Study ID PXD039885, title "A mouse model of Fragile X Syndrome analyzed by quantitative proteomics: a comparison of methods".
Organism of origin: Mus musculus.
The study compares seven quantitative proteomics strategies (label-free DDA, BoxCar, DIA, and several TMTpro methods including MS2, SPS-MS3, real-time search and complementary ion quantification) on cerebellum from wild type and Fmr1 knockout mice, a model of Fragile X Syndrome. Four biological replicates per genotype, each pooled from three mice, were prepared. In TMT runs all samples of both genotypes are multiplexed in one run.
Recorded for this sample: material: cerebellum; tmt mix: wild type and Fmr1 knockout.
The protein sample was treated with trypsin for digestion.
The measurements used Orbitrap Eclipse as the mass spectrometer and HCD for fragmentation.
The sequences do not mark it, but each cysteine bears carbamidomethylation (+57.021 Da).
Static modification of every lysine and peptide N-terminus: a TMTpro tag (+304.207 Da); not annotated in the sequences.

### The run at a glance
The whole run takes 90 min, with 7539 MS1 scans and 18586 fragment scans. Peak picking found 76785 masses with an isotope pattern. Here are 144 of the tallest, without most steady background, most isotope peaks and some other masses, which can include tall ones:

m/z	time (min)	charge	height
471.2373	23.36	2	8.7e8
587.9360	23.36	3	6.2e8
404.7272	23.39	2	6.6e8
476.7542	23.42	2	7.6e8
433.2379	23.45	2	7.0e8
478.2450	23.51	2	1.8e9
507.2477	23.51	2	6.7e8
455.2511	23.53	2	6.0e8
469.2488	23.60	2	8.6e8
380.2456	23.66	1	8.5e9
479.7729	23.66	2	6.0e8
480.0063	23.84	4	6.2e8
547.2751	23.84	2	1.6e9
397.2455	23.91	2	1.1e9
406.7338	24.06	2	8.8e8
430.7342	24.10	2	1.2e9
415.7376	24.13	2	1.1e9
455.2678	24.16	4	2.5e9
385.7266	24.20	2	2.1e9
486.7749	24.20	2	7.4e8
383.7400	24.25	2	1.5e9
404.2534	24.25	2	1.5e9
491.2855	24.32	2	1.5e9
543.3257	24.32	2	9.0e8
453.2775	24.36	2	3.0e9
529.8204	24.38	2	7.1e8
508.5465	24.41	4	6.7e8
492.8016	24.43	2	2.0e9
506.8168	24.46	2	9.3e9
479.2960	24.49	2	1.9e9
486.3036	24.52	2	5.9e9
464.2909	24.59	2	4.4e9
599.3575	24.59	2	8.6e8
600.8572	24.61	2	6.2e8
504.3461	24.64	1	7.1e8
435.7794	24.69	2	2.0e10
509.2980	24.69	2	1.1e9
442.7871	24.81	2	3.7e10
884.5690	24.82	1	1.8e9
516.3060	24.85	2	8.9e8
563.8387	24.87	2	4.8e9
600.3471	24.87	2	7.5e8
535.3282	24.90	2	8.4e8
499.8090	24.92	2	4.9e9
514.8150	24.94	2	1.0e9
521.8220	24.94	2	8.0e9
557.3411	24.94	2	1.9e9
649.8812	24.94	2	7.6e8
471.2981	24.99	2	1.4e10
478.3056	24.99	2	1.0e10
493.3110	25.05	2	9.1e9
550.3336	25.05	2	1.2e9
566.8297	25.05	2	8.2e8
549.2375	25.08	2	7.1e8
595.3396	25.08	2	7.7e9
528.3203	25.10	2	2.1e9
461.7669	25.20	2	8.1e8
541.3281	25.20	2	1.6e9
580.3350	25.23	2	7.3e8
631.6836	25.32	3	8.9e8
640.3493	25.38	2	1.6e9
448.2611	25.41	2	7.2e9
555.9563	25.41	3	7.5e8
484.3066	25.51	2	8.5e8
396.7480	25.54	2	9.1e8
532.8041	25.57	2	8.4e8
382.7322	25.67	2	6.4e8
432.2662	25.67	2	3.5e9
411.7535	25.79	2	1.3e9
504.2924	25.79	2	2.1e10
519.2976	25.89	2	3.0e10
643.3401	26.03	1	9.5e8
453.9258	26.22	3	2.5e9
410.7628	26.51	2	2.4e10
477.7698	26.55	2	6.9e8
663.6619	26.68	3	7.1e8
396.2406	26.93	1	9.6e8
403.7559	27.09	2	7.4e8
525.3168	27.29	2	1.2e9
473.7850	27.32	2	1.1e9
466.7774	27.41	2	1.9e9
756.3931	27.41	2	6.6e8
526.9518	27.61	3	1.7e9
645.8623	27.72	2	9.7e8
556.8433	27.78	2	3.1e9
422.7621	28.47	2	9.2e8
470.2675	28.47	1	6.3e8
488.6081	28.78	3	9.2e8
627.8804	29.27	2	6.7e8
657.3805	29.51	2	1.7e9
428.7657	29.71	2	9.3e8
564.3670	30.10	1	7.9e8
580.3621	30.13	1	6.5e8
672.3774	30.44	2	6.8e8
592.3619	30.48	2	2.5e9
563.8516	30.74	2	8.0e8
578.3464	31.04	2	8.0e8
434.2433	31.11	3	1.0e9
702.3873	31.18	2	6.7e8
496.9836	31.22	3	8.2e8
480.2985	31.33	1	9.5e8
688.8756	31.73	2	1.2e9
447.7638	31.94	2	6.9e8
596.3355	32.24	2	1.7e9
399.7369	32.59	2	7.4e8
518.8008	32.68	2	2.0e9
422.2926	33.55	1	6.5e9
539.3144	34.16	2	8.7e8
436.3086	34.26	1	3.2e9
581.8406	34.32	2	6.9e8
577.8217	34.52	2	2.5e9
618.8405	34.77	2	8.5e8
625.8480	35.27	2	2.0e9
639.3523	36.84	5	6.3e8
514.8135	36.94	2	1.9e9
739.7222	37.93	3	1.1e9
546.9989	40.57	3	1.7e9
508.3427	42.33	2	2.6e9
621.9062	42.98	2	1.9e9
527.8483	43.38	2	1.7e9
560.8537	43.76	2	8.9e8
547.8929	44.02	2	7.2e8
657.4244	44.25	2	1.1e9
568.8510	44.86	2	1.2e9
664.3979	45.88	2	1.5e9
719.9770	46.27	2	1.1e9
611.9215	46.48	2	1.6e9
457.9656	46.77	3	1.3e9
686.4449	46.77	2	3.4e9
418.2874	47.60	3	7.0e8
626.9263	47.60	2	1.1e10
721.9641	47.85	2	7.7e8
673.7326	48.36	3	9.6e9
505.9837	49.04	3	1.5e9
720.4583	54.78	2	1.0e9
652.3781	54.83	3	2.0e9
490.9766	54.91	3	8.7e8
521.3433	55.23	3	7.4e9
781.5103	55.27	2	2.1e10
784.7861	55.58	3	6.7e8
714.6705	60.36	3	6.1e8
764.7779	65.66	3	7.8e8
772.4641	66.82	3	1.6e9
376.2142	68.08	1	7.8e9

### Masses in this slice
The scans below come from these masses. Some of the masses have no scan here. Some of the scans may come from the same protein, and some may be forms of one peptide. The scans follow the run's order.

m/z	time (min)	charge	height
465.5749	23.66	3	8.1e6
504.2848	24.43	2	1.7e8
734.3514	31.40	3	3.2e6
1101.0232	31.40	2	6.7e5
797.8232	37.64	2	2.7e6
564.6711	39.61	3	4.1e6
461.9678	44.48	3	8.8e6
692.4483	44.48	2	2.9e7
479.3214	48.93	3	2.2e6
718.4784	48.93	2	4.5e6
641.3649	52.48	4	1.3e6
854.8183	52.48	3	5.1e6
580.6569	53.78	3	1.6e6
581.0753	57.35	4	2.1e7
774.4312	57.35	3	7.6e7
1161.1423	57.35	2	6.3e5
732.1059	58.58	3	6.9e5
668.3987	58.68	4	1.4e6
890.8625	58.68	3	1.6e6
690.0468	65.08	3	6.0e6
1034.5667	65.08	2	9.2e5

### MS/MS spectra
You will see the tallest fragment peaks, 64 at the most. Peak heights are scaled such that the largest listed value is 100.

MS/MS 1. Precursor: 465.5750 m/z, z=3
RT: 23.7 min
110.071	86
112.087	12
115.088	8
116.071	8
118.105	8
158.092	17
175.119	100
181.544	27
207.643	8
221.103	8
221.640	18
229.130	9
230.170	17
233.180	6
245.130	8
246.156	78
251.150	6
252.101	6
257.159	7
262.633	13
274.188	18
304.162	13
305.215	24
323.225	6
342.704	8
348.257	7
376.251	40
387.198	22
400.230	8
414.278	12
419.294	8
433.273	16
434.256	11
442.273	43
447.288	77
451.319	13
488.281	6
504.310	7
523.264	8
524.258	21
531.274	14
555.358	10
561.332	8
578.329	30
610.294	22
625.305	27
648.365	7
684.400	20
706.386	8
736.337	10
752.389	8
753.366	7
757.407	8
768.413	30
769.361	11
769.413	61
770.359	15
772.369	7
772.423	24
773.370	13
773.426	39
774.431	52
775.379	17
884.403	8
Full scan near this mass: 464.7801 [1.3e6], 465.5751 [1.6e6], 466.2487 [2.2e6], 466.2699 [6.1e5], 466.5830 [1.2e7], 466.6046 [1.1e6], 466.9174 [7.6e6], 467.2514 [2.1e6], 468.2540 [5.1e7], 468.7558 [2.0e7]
Proposed peptide: QAGSHSNSFR
Confidence: 99%
Source protein: Receptor-type tyrosine-protein phosphatase alpha (Ptpra, Q91V35)
Annotated peaks:
110.071	86 "imm. H"
112.087	12 "imm. R-NH3"
115.088	8 "unknown"
116.071	8 "unknown"
118.105	8 "unknown"
158.092	17 "y1-NH3"
175.119	100 "y1"
181.544	27 "unknown"
207.643	8 "unknown"
221.103	8 "unknown"
221.640	18 "unknown"
229.130	9 "unknown"
230.170	17 "unknown"
233.180	6 "unknown"
245.130	8 "unknown"
246.156	78 "unknown"
251.150	6 "unknown"
252.101	6 "unknown"
257.159	7 "unknown"
262.633	13 "unknown"
274.188	18 "unknown"
304.162	13 "unknown"
305.215	24 "whole tag"
323.225	6 "unknown"
342.704	8 "unknown"
348.257	7 "unknown"
376.251	40 "unknown"
387.198	22 "unknown"
400.230	8 "unknown"
414.278	12 "unknown"
419.294	8 "unknown"
433.273	16 "b1"
434.256	11 "unknown"
442.273	43 "unknown"
447.288	77 "unknown"
451.319	13 "unknown"
488.281	6 "unknown"
504.310	7 "b2"
523.264	8 "y4"
524.258	21 "unknown"
531.274	14 "unknown"
555.358	10 "unknown"
561.332	8 "b3"
578.329	30 "unknown"
610.294	22 "y5"
625.305	27 "unknown"
648.365	7 "b4"
684.400	20 "unknown"
706.386	8 "unknown"
736.337	10 "unknown"
752.389	8 "unknown"
753.366	7 "unknown"
757.407	8 "unknown"
768.413	30 "unknown"
769.361	11 "unknown"
769.413	61 "unknown"
770.359	15 "unknown"
772.369	7 "unknown"
772.423	24 "unknown"
773.370	13 "unknown"
773.426	39 "unknown"
774.431	52 "unknown"
775.379	17 "unknown"
884.403	8 "unknown"

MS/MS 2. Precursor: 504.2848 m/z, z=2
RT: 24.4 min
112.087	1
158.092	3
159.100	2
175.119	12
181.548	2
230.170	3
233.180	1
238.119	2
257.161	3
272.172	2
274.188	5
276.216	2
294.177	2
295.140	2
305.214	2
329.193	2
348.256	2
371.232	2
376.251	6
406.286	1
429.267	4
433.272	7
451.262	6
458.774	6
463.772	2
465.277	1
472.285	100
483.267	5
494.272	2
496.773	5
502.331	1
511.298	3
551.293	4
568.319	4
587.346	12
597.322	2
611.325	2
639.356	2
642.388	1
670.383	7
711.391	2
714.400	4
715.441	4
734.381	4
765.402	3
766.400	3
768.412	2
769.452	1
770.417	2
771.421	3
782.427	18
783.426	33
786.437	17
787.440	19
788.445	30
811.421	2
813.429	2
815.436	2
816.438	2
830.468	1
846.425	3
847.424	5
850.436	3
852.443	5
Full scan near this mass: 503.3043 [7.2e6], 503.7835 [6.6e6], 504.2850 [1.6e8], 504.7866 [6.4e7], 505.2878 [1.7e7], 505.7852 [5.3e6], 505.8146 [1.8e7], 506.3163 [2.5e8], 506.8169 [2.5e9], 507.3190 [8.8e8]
Proposed peptide: AGPGM[+15.9949]VR
Confidence: 90%
Source protein: Microtubule-associated protein RP/EB family member 1 (Mapre1, Q61166)
Annotated peaks:
112.087	1 "imm. R-NH3"
158.092	3 "y1-NH3"
159.100	2 "unknown"
175.119	12 "y1"
181.548	2 "unknown"
230.170	3 "unknown"
233.180	1 "unknown"
238.119	2 "unknown"
257.161	3 "y2-NH3"
272.172	2 "unknown"
274.188	5 "y2"
276.216	2 "unknown"
294.177	2 "unknown"
295.140	2 "unknown"
305.214	2 "whole tag"
329.193	2 "unknown"
348.256	2 "a1"
371.232	2 "unknown"
376.251	6 "b1"
406.286	1 "unknown"
429.267	4 "unknown"
433.272	7 "b2"
451.262	6 "unknown"
458.774	6 "unknown"
463.772	2 "unknown"
465.277	1 "unknown"
472.285	100 "prec-CH4SO^2"
483.267	5 "unknown"
494.272	2 "unknown"
496.773	5 "unknown"
502.331	1 "a3"
511.298	3 "y5-CH4SO"
551.293	4 "unknown"
568.319	4 "y6-CH4SO"
587.346	12 "b4"
597.322	2 "unknown"
611.325	2 "unknown"
639.356	2 "unknown"
642.388	1 "unknown"
670.383	7 "b5-CH4SO"
711.391	2 "unknown"
714.400	4 "unknown"
715.441	4 "unknown"
734.381	4 "b5"
765.402	3 "unknown"
766.400	3 "unknown"
768.412	2 "unknown"
769.452	1 "b6-CH4SO"
770.417	2 "unknown"
771.421	3 "unknown"
782.427	18 "unknown"
783.426	33 "unknown"
786.437	17 "unknown"
787.440	19 "unknown"
788.445	30 "unknown"
811.421	2 "unknown"
813.429	2 "unknown"
815.436	2 "b6-H2O"
816.438	2 "unknown"
830.468	1 "unknown"
846.425	3 "unknown"
847.424	5 "unknown"
850.436	3 "unknown"
852.443	5 "unknown"

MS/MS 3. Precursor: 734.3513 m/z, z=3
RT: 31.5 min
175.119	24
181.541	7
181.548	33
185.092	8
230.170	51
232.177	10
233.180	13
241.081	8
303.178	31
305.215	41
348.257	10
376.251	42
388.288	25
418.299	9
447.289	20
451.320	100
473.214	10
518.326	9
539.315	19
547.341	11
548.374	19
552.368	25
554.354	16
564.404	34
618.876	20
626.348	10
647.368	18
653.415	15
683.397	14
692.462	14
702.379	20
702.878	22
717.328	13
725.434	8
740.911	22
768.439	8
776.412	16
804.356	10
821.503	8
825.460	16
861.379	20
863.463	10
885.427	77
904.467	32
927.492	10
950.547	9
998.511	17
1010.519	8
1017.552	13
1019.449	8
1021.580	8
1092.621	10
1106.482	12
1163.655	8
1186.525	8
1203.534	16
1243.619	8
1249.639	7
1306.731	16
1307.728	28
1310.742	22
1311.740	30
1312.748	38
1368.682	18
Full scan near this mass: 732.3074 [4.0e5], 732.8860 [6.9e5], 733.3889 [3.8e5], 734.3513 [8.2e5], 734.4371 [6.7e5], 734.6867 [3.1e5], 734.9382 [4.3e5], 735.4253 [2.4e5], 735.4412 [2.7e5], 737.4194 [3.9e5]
Proposed peptide: AYSGSDLPSGTGSGGGGADGAR
Confidence: 99%
Source protein: E3 ubiquitin-protein ligase ZNRF2 (Znrf2, Q71FD5)
Annotated peaks:
175.119	24 "y1"
181.541	7 "unknown"
181.548	33 "unknown"
185.092	8 "unknown"
230.170	51 "unknown"
232.177	10 "unknown"
233.180	13 "unknown"
241.081	8 "unknown"
303.178	31 "y3"
305.215	41 "whole tag"
348.257	10 "a1"
376.251	42 "b1"
388.288	25 "unknown"
418.299	9 "unknown"
447.289	20 "unknown"
451.320	100 "unknown"
473.214	10 "unknown"
518.326	9 "unknown"
539.315	19 "b2"
547.341	11 "unknown"
548.374	19 "unknown"
552.368	25 "unknown"
554.354	16 "unknown"
564.404	34 "unknown"
618.876	20 "unknown"
626.348	10 "b3"
647.368	18 "unknown"
653.415	15 "unknown"
683.397	14 "unknown"
692.462	14 "unknown"
702.379	20 "unknown"
702.878	22 "unknown"
717.328	13 "y9"
725.434	8 "unknown"
740.911	22 "unknown"
768.439	8 "unknown"
776.412	16 "unknown"
804.356	10 "y10"
821.503	8 "unknown"
825.460	16 "unknown"
861.379	20 "y11"
863.463	10 "unknown"
885.427	77 "b6"
904.467	32 "unknown"
927.492	10 "unknown"
950.547	9 "unknown"
998.511	17 "b7"
1010.519	8 "unknown"
1017.552	13 "unknown"
1019.449	8 "y13"
1021.580	8 "unknown"
1092.621	10 "unknown"
1106.482	12 "y14"
1163.655	8 "unknown"
1186.525	8 "unknown"
1203.534	16 "y15"
1243.619	8 "unknown"
1249.639	7 "unknown"
1306.731	16 "unknown"
1307.728	28 "unknown"
1310.742	22 "unknown"
1311.740	30 "unknown"
1312.748	38 "unknown"
1368.682	18 "unknown"

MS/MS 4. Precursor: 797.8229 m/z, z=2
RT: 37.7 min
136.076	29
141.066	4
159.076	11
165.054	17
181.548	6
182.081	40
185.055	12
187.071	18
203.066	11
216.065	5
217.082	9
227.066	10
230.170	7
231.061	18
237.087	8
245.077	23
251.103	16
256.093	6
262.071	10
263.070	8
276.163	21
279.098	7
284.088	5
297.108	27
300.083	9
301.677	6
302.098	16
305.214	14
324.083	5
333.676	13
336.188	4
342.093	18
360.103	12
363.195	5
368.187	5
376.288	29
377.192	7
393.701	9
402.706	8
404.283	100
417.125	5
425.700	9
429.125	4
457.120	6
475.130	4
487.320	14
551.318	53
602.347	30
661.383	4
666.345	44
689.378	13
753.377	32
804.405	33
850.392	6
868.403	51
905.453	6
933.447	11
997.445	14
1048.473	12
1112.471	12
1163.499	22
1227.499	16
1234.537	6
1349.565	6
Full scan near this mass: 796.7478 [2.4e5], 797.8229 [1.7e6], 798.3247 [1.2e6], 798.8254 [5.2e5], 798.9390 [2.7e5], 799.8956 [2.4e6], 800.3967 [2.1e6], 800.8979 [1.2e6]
Proposed peptide: VM[+15.9949]DSDEDDADY
Confidence: 99%
Source protein: Programmed cell death protein 5 (Pdcd5, P56812)
Annotated peaks:
136.076	29 "imm. Y"
141.066	4 "unknown"
159.076	11 "internal DA-CO"
165.054	17 "unknown"
181.548	6 "unknown"
182.081	40 "y1"
185.055	12 "internal DS-H2O"
187.071	18 "internal DA"
203.066	11 "internal DS"
216.065	5 "unknown"
217.082	9 "internal DE-CO"
227.066	10 "internal DE-H2O"
230.170	7 "unknown"
231.061	18 "internal DD"
237.087	8 "unknown"
245.077	23 "internal DE"
251.103	16 "unknown"
256.093	6 "unknown"
262.071	10 "unknown"
263.070	8 "internal M[+15.9949]D"
276.163	21 "unknown"
279.098	7 "y2-H2O"
284.088	5 "unknown"
297.108	27 "y2"
300.083	9 "unknown"
301.677	6 "unknown"
302.098	16 "internal DDA"
305.214	14 "whole tag"
324.083	5 "unknown"
333.676	13 "unknown"
336.188	4 "unknown"
342.093	18 "internal DED-H2O"
360.103	12 "internal DED"
363.195	5 "unknown"
368.187	5 "unknown"
376.288	29 "a1"
377.192	7 "unknown"
393.701	9 "unknown"
402.706	8 "unknown"
404.283	100 "b1"
417.125	5 "internal DDAD"
425.700	9 "unknown"
429.125	4 "unknown"
457.120	6 "unknown"
475.130	4 "internal DEDD"
487.320	14 "b2-CH4SO"
551.318	53 "b2"
602.347	30 "b3-CH4SO"
661.383	4 "unknown"
666.345	44 "b3"
689.378	13 "b4-CH4SO"
753.377	32 "b4"
804.405	33 "b5-CH4SO"
850.392	6 "b5-H2O"
868.403	51 "b5"
905.453	6 "unknown"
933.447	11 "b6-CH4SO"
997.445	14 "b6"
1048.473	12 "b7-CH4SO"
1112.471	12 "b7"
1163.499	22 "b8-CH4SO"
1227.499	16 "b8"
1234.537	6 "b9-CH4SO"
1349.565	6 "b10-CH4SO"

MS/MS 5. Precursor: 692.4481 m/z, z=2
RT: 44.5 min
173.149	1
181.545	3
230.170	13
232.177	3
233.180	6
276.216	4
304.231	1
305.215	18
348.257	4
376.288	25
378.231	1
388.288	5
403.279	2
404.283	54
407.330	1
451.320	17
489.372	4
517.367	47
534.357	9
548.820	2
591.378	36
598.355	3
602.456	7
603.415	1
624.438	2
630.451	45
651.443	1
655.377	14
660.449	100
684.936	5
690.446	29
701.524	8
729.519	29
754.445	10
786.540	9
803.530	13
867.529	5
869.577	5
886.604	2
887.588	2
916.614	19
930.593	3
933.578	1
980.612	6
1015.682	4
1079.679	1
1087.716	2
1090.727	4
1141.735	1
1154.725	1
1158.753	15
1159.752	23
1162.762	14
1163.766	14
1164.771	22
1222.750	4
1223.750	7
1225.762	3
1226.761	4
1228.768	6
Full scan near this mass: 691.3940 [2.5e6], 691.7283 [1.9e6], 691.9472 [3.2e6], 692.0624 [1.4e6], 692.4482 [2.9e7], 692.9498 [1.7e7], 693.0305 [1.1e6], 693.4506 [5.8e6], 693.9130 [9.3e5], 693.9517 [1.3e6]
Proposed peptide: VLIVGM[+15.9949]K
Confidence: 99%
Source protein: SUMO-activating enzyme subunit 1 (Sae1, Q9R1T2)
Annotated peaks:
173.149	1 "unknown"
181.545	3 "unknown"
230.170	13 "unknown"
232.177	3 "unknown"
233.180	6 "unknown"
276.216	4 "unknown"
304.231	1 "unknown"
305.215	18 "whole tag"
348.257	4 "unknown"
376.288	25 "a1"
378.231	1 "unknown"
388.288	5 "unknown"
403.279	2 "unknown"
404.283	54 "b1"
407.330	1 "unknown"
451.320	17 "y1"
489.372	4 "a2"
517.367	47 "b2"
534.357	9 "y2-CH4SO"
548.820	2 "unknown"
591.378	36 "y3-CH4SO"
598.355	3 "y2"
602.456	7 "a3"
603.415	1 "unknown"
624.438	2 "unknown"
630.451	45 "b3"
651.443	1 "unknown"
655.377	14 "y3"
660.449	100 "prec-CH4SO^2"
684.936	5 "unknown"
690.446	29 "y4-CH4SO"
701.524	8 "a4"
729.519	29 "b4"
754.445	10 "y4"
786.540	9 "b5"
803.530	13 "y5-CH4SO"
867.529	5 "y5"
869.577	5 "b6-CH4SO"
886.604	2 "unknown"
887.588	2 "unknown"
916.614	19 "y6-CH4SO"
930.593	3 "unknown"
933.578	1 "b6"
980.612	6 "y6"
1015.682	4 "unknown"
1079.679	1 "unknown"
1087.716	2 "unknown"
1090.727	4 "unknown"
1141.735	1 "unknown"
1154.725	1 "unknown"
1158.753	15 "unknown"
1159.752	23 "unknown"
1162.762	14 "unknown"
1163.766	14 "unknown"
1164.771	22 "unknown"
1222.750	4 "unknown"
1223.750	7 "unknown"
1225.762	3 "unknown"
1226.761	4 "unknown"
1228.768	6 "unknown"

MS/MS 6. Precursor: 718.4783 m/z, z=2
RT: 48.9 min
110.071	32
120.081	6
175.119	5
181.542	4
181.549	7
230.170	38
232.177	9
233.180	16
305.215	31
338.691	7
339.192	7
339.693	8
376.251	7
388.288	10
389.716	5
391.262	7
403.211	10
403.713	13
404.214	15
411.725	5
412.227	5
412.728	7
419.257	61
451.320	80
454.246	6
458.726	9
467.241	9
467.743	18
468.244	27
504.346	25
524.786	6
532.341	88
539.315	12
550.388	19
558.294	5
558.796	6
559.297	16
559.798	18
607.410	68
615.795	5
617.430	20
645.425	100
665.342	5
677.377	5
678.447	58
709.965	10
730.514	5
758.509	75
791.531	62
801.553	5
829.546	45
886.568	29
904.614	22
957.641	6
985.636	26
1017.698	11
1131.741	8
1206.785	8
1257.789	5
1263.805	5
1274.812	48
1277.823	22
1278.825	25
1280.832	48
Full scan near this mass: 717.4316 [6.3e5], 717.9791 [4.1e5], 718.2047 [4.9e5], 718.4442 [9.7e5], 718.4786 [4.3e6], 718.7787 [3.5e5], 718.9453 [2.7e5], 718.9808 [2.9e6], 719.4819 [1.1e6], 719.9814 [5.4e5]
Proposed peptide: NLILAGVK
Confidence: 99%
Source protein: SUMO-activating enzyme subunit 1 (Sae1, Q9R1T2)
Annotated peaks:
110.071	32 "unknown"
120.081	6 "unknown"
175.119	5 "unknown"
181.542	4 "unknown"
181.549	7 "unknown"
230.170	38 "unknown"
232.177	9 "unknown"
233.180	16 "unknown"
305.215	31 "whole tag"
338.691	7 "unknown"
339.192	7 "unknown"
339.693	8 "unknown"
376.251	7 "unknown"
388.288	10 "unknown"
389.716	5 "unknown"
391.262	7 "a1"
403.211	10 "unknown"
403.713	13 "unknown"
404.214	15 "unknown"
411.725	5 "unknown"
412.227	5 "unknown"
412.728	7 "unknown"
419.257	61 "b1"
451.320	80 "y1"
454.246	6 "unknown"
458.726	9 "unknown"
467.241	9 "unknown"
467.743	18 "unknown"
468.244	27 "unknown"
504.346	25 "a2"
524.786	6 "unknown"
532.341	88 "b2"
539.315	12 "unknown"
550.388	19 "y2"
558.294	5 "unknown"
558.796	6 "unknown"
559.297	16 "unknown"
559.798	18 "unknown"
607.410	68 "y3"
615.795	5 "unknown"
617.430	20 "a3"
645.425	100 "b3"
665.342	5 "unknown"
677.377	5 "unknown"
678.447	58 "y4"
709.965	10 "prec-NH3^2"
730.514	5 "a4"
758.509	75 "b4"
791.531	62 "y5"
801.553	5 "a5"
829.546	45 "b5"
886.568	29 "b6"
904.614	22 "y6"
957.641	6 "a7"
985.636	26 "b7"
1017.698	11 "y7"
1131.741	8 "unknown"
1206.785	8 "unknown"
1257.789	5 "unknown"
1263.805	5 "unknown"
1274.812	48 "unknown"
1277.823	22 "unknown"
1278.825	25 "unknown"
1280.832	48 "unknown"

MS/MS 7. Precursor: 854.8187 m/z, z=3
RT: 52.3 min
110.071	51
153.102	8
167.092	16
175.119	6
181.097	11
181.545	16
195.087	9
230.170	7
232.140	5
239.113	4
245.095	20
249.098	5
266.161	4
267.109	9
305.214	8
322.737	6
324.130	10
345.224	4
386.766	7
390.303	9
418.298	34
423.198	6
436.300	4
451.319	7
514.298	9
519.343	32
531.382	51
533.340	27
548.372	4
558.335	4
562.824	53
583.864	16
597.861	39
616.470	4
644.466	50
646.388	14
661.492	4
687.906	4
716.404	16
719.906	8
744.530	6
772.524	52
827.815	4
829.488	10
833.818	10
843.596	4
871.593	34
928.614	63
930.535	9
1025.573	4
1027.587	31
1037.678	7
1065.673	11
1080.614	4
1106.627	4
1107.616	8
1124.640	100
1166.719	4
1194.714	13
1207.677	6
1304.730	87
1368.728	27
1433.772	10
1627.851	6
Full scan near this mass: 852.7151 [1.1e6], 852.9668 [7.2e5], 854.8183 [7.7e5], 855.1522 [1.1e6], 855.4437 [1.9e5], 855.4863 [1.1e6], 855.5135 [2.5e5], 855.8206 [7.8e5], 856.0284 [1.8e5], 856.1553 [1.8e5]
Proposed peptide: LLIQVGHEPM[+15.9949]PPTLGTNVLGR
Confidence: 99%
Source protein: Mitochondrial carrier homolog 1 (Mtch1, Q791T5)
Annotated peaks:
110.071	51 "imm. H"
153.102	8 "unknown"
167.092	16 "internal GH-CO"
175.119	6 "y1"
181.097	11 "unknown"
181.545	16 "unknown"
195.087	9 "internal GH"
230.170	7 "unknown"
232.140	5 "y2"
239.113	4 "internal HE-CO"
245.095	20 "internal PM[+15.9949]"
249.098	5 "internal HE-H2O"
266.161	4 "unknown"
267.109	9 "internal HE"
305.214	8 "whole tag"
322.737	6 "unknown"
324.130	10 "internal GHE"
345.224	4 "y3"
386.766	7 "unknown"
390.303	9 "a1"
418.298	34 "b1"
423.198	6 "internal VGHE"
436.300	4 "unknown"
451.319	7 "unknown"
514.298	9 "y10^2"
519.343	32 "unknown"
531.382	51 "b2"
533.340	27 "b7^2"
548.372	4 "unknown"
558.335	4 "y5"
562.824	53 "y11^2"
583.864	16 "unknown"
597.861	39 "b8^2"
616.470	4 "a3"
644.466	50 "b3"
646.388	14 "b9^2"
661.492	4 "unknown"
687.906	4 "unknown"
716.404	16 "y7"
719.906	8 "b10^2"
744.530	6 "a4"
772.524	52 "b4"
827.815	4 "unknown"
829.488	10 "y8"
833.818	10 "unknown"
843.596	4 "a5"
871.593	34 "b5"
928.614	63 "b6"
930.535	9 "y9"
1025.573	4 "unknown"
1027.587	31 "y10"
1037.678	7 "a7"
1065.673	11 "b7"
1080.614	4 "unknown"
1106.627	4 "y11-H2O"
1107.616	8 "y11-NH3"
1124.640	100 "y11"
1166.719	4 "a8"
1194.714	13 "b8"
1207.677	6 "y12-CH4SO"
1304.730	87 "y13-CH4SO"
1368.728	27 "y13"
1433.772	10 "y14-CH4SO"
1627.851	6 "y16-CH4SO"

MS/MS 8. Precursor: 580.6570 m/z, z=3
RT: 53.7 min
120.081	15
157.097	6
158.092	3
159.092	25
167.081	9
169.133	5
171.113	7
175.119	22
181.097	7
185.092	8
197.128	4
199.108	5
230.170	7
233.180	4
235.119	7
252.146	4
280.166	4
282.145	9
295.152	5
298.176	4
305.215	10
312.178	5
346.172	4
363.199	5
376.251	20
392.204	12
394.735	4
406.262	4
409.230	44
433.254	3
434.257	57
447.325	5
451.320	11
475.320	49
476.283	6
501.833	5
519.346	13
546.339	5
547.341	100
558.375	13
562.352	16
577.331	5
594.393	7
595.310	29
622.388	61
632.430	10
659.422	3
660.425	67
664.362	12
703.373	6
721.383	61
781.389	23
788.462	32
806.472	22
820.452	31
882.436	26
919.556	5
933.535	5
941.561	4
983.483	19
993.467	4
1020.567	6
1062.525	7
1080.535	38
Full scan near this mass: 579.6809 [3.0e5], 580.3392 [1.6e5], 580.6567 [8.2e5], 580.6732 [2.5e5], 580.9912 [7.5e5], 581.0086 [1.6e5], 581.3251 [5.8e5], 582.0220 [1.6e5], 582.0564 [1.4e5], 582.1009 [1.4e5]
Proposed peptide: ELIPTTWWPHR
Confidence: 99%
Source protein: E3 ubiquitin-protein ligase RNF123 (Rnf123, Q5XPI3)
Annotated peaks:
120.081	15 "unknown"
157.097	6 "unknown"
158.092	3 "y1-NH3"
159.092	25 "imm. W"
167.081	9 "unknown"
169.133	5 "unknown"
171.113	7 "internal PT-CO"
175.119	22 "y1"
181.097	7 "internal PT-H2O"
185.092	8 "unknown"
197.128	4 "unknown"
199.108	5 "internal PT"
230.170	7 "unknown"
233.180	4 "unknown"
235.119	7 "internal PH"
252.146	4 "unknown"
280.166	4 "unknown"
282.145	9 "unknown"
295.152	5 "y2-NH3"
298.176	4 "unknown"
305.215	10 "whole tag"
312.178	5 "y2"
346.172	4 "unknown"
363.199	5 "unknown"
376.251	20 "unknown"
392.204	12 "y3-NH3"
394.735	4 "unknown"
406.262	4 "a1"
409.230	44 "y3"
433.254	3 "unknown"
434.257	57 "b1"
447.325	5 "unknown"
451.320	11 "unknown"
475.320	49 "unknown"
476.283	6 "unknown"
501.833	5 "unknown"
519.346	13 "a2"
546.339	5 "unknown"
547.341	100 "b2"
558.375	13 "unknown"
562.352	16 "unknown"
577.331	5 "unknown"
594.393	7 "unknown"
595.310	29 "y4"
622.388	61 "unknown"
632.430	10 "a3"
659.422	3 "unknown"
660.425	67 "b3"
664.362	12 "unknown"
703.373	6 "unknown"
721.383	61 "unknown"
781.389	23 "y5"
788.462	32 "unknown"
806.472	22 "unknown"
820.452	31 "unknown"
882.436	26 "y6"
919.556	5 "unknown"
933.535	5 "unknown"
941.561	4 "b6-H2O"
983.483	19 "y7"
993.467	4 "unknown"
1020.567	6 "unknown"
1062.525	7 "y8-H2O"
1080.535	38 "y8"

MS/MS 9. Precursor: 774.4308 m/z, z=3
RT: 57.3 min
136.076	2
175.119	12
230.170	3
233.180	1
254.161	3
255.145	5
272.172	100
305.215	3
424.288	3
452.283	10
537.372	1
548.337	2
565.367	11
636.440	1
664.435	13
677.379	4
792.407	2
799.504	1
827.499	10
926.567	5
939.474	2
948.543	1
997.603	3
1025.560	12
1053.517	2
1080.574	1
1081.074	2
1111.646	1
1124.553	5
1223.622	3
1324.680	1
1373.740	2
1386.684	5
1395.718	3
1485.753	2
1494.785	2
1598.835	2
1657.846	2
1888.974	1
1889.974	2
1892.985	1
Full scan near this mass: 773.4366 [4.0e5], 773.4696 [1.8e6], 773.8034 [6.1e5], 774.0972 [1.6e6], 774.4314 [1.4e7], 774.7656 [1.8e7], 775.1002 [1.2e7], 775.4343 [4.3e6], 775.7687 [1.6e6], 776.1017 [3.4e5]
Proposed peptide: FLVYVANFDEKDPR
Confidence: 99%
Source protein: Rab GDP dissociation inhibitor beta (Gdi2, Q61598)
Annotated peaks:
136.076	2 "imm. Y"
175.119	12 "y1"
230.170	3 "unknown"
233.180	1 "unknown"
254.161	3 "y2-H2O"
255.145	5 "y2-NH3"
272.172	100 "y2"
305.215	3 "whole tag"
424.288	3 "a1"
452.283	10 "b1"
537.372	1 "a2"
548.337	2 "internal KD"
565.367	11 "b2"
636.440	1 "a3"
664.435	13 "b3"
677.379	4 "internal DEK"
792.407	2 "internal DEKD"
799.504	1 "a4"
827.499	10 "b4"
926.567	5 "b5"
939.474	2 "unknown"
948.543	1 "y5"
997.603	3 "b6"
1025.560	12 "b12^2"
1053.517	2 "unknown"
1080.574	1 "unknown"
1081.074	2 "unknown"
1111.646	1 "b7"
1124.553	5 "unknown"
1223.622	3 "unknown"
1324.680	1 "y8"
1373.740	2 "b9"
1386.684	5 "unknown"
1395.718	3 "y9"
1485.753	2 "b10-NH3"
1494.785	2 "y10"
1598.835	2 "unknown"
1657.846	2 "y11"
1888.974	1 "unknown"
1889.974	2 "unknown"
1892.985	1 "unknown"

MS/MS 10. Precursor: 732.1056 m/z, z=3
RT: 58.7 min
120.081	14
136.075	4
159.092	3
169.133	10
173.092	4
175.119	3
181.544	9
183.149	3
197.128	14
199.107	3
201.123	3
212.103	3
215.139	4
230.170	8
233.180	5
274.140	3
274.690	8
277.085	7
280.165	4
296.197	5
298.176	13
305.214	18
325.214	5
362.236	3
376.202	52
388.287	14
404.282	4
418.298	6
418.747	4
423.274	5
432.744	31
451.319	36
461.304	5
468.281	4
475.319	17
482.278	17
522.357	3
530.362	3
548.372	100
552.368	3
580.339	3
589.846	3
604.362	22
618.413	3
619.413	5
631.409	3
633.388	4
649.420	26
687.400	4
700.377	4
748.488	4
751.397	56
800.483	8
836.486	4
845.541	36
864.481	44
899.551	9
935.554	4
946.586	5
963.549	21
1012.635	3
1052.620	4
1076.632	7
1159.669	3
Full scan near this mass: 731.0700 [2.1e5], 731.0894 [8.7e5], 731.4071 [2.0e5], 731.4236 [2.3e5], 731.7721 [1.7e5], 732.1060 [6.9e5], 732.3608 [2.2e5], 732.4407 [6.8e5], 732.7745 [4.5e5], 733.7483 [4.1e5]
Proposed peptide: GLEM[+15.9949]LVLTATPVTPK
Confidence: 99%
Source protein: F-box only protein 41 (Fbxo41, Q6NS60)
Annotated peaks:
120.081	14 "unknown"
136.075	4 "unknown"
159.092	3 "unknown"
169.133	10 "internal PV-CO"
173.092	4 "internal TA"
175.119	3 "unknown"
181.544	9 "unknown"
183.149	3 "unknown"
197.128	14 "internal PV"
199.107	3 "internal TP"
201.123	3 "internal VT"
212.103	3 "unknown"
215.139	4 "internal LT"
230.170	8 "unknown"
233.180	5 "unknown"
274.140	3 "internal TAT"
274.690	8 "y2^2"
277.085	7 "internal EM[+15.9949]"
280.165	4 "internal TPV-H2O"
296.197	5 "unknown"
298.176	13 "internal TPV"
305.214	18 "whole tag"
325.214	5 "y3^2"
362.236	3 "b1"
376.202	52 "unknown"
388.287	14 "unknown"
404.282	4 "unknown"
418.298	6 "unknown"
418.747	4 "unknown"
423.274	5 "y5^2"
432.744	31 "unknown"
451.319	36 "y1"
461.304	5 "unknown"
468.281	4 "unknown"
475.319	17 "b2"
482.278	17 "unknown"
522.357	3 "unknown"
530.362	3 "y2-H2O"
548.372	100 "y2"
552.368	3 "unknown"
580.339	3 "unknown"
589.846	3 "unknown"
604.362	22 "b3"
618.413	3 "unknown"
619.413	5 "unknown"
631.409	3 "y3-H2O"
633.388	4 "unknown"
649.420	26 "y3"
687.400	4 "b4-CH4SO"
700.377	4 "unknown"
748.488	4 "y4"
751.397	56 "b4"
800.483	8 "b5-CH4SO"
836.486	4 "a5"
845.541	36 "y5"
864.481	44 "b5"
899.551	9 "b6-CH4SO"
935.554	4 "a6"
946.586	5 "y6"
963.549	21 "b6"
1012.635	3 "b7-CH4SO"
1052.620	4 "unknown"
1076.632	7 "b7"
1159.669	3 "b8-H2O"

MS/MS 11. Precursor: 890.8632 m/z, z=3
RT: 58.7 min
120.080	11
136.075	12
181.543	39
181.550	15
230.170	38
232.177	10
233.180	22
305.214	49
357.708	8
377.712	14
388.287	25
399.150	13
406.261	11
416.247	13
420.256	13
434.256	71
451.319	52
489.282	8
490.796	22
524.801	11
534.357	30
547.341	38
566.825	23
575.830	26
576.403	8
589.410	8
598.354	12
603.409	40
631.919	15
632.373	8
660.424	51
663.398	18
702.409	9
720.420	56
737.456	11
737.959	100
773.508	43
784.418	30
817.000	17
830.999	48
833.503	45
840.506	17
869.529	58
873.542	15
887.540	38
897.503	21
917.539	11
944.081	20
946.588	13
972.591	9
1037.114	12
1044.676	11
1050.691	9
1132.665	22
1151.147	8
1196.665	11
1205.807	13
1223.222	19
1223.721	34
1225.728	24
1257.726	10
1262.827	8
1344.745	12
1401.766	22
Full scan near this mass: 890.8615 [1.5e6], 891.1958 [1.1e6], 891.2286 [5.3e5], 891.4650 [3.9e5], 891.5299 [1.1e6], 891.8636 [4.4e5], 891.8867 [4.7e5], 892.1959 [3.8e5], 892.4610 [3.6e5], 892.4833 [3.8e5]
Proposed peptide: EILLKGPDWILGEM[+15.9949]K
Confidence: 99%
Source protein: NADH dehydrogenase [ubiquinone] flavoprotein 1, mitochondrial (Ndufv1, Q91YT0)
Annotated peaks:
120.080	11 "unknown"
136.075	12 "unknown"
181.543	39 "unknown"
181.550	15 "unknown"
230.170	38 "unknown"
232.177	10 "unknown"
233.180	22 "unknown"
305.214	49 "whole tag"
357.708	8 "unknown"
377.712	14 "unknown"
388.287	25 "unknown"
399.150	13 "unknown"
406.261	11 "a1"
416.247	13 "unknown"
420.256	13 "unknown"
434.256	71 "b1"
451.319	52 "y1"
489.282	8 "unknown"
490.796	22 "unknown"
524.801	11 "unknown"
534.357	30 "y2-CH4SO"
547.341	38 "b2"
566.825	23 "unknown"
575.830	26 "unknown"
576.403	8 "unknown"
589.410	8 "unknown"
598.354	12 "y2"
603.409	40 "b5^2"
631.919	15 "b6^2"
632.373	8 "unknown"
660.424	51 "b3"
663.398	18 "y3-CH4SO"
702.409	9 "internal KGPD"
720.420	56 "y4-CH4SO"
737.456	11 "unknown"
737.959	100 "b8^2"
773.508	43 "b4"
784.418	30 "y4"
817.000	17 "unknown"
830.999	48 "b9^2"
833.503	45 "y5-CH4SO"
840.506	17 "unknown"
869.529	58 "prec-CH4SO^3"
873.542	15 "unknown"
887.540	38 "b10^2"
897.503	21 "y5"
917.539	11 "unknown"
944.081	20 "b11^2"
946.588	13 "y6-CH4SO"
972.591	9 "b12^2"
1037.114	12 "b13^2"
1044.676	11 "unknown"
1050.691	9 "unknown"
1132.665	22 "y7-CH4SO"
1151.147	8 "unknown"
1196.665	11 "y7"
1205.807	13 "b5"
1223.222	19 "unknown"
1223.721	34 "unknown"
1225.728	24 "unknown"
1257.726	10 "unknown"
1262.827	8 "b6"
1344.745	12 "y9-CH4SO"
1401.766	22 "y10-CH4SO"

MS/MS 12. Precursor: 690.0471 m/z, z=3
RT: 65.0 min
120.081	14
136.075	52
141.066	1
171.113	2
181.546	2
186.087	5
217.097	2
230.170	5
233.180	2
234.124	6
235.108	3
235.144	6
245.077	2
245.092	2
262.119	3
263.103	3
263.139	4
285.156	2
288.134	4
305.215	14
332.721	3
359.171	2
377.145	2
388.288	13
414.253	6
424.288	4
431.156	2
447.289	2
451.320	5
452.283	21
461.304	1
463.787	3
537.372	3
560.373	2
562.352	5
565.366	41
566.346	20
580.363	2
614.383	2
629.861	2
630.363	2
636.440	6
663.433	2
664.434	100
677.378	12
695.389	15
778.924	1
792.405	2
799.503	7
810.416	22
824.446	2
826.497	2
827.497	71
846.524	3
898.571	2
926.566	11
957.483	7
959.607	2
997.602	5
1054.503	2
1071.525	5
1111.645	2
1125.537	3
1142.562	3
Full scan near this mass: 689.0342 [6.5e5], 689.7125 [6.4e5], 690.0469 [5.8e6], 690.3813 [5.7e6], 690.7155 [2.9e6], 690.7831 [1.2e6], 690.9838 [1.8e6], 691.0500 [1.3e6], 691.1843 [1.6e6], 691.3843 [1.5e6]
Compared with scan 9, this peptide measures about 253.15 Da lighter. The peaks in common include that scan's b1, b2, b3, b4, b5, b6 and b7. Shifted by that mass: that scan's y5 to 695.389 (y3 here), y8 to 1071.525 (y6 here), y9 to 1142.562 (y7 here).
Proposed peptide: FLVYVANFDEKD
Confidence: 99%
Source protein: Rab GDP dissociation inhibitor beta (Gdi2, Q61598)
Annotated peaks:
120.081	14 "imm. F"
136.075	52 "imm. Y"
141.066	1 "unknown"
171.113	2 "internal VA"
181.546	2 "unknown"
186.087	5 "internal AN"
217.097	2 "unknown"
230.170	5 "unknown"
233.180	2 "unknown"
234.124	6 "internal NF-CO"
235.108	3 "internal FD-CO"
235.144	6 "internal VY-CO"
245.077	2 "internal DE"
245.092	2 "unknown"
262.119	3 "internal NF"
263.103	3 "internal FD"
263.139	4 "internal VY"
285.156	2 "internal VAN"
288.134	4 "unknown"
305.215	14 "whole tag"
332.721	3 "unknown"
359.171	2 "unknown"
377.145	2 "internal NFD"
388.288	13 "unknown"
414.253	6 "unknown"
424.288	4 "a1"
431.156	2 "unknown"
447.289	2 "unknown"
451.320	5 "unknown"
452.283	21 "b1"
461.304	1 "unknown"
463.787	3 "unknown"
537.372	3 "a2"
560.373	2 "unknown"
562.352	5 "internal EK"
565.366	41 "b2"
566.346	20 "y2"
580.363	2 "unknown"
614.383	2 "unknown"
629.861	2 "unknown"
630.363	2 "unknown"
636.440	6 "a3"
663.433	2 "unknown"
664.434	100 "b3"
677.378	12 "y3-H2O"
695.389	15 "y3"
778.924	1 "unknown"
792.405	2 "y4-H2O"
799.503	7 "a4"
810.416	22 "y4"
824.446	2 "internal FDEK"
826.497	2 "unknown"
827.497	71 "b4"
846.524	3 "unknown"
898.571	2 "a5"
926.566	11 "b5"
957.483	7 "y5"
959.607	2 "unknown"
997.602	5 "b6"
1054.503	2 "y6-NH3"
1071.525	5 "y6"
1111.645	2 "b7"
1125.537	3 "y7-NH3"
1142.562	3 "y7"

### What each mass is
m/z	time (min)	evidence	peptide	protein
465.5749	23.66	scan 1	QAGSHSNSFR	Ptpra
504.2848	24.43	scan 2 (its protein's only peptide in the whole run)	AGPGM[+15.9949]VR	Mapre1 (rests on one peptide)
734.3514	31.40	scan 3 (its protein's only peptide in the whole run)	AYSGSDLPSGTGSGGGGADGAR	Znrf2 (rests on one peptide)
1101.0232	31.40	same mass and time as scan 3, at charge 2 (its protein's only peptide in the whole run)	AYSGSDLPSGTGSGGGGADGAR	Znrf2 (rests on one peptide)
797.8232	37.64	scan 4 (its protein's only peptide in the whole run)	VM[+15.9949]DSDEDDADY	Pdcd5 (rests on one peptide)
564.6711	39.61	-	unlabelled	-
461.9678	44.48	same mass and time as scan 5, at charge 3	VLIVGM[+15.9949]K	Sae1
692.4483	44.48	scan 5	VLIVGM[+15.9949]K	Sae1
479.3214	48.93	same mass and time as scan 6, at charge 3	NLILAGVK	Sae1
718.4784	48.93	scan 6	NLILAGVK	Sae1
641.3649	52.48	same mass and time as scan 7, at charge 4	LLIQVGHEPM[+15.9949]PPTLGTNVLGR	Mtch1
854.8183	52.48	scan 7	LLIQVGHEPM[+15.9949]PPTLGTNVLGR	Mtch1
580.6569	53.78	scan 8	ELIPTTWWPHR	Rnf123
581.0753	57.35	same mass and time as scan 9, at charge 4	FLVYVANFDEKDPR	Gdi2
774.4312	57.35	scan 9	FLVYVANFDEKDPR	Gdi2
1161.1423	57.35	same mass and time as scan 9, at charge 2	FLVYVANFDEKDPR	Gdi2
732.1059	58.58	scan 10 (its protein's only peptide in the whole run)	GLEM[+15.9949]LVLTATPVTPK	Fbxo41 (rests on one peptide)
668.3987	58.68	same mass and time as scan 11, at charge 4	EILLKGPDWILGEM[+15.9949]K	Ndufv1
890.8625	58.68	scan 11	EILLKGPDWILGEM[+15.9949]K	Ndufv1
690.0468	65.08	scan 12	FLVYVANFDEKD	Gdi2
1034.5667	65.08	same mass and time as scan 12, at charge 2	FLVYVANFDEKD	Gdi2

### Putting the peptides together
- Scans 5 and 6: 2 peptides of SUMO-activating enzyme subunit 1 (Sae1, Q9R1T2). These scans cover residues 43-49 and 58-65 of its 350 residues.
- Scans 9 and 12: 2 peptides of Rab GDP dissociation inhibitor beta (Gdi2, Q61598). These scans cover residues 143-156 of its 445 residues.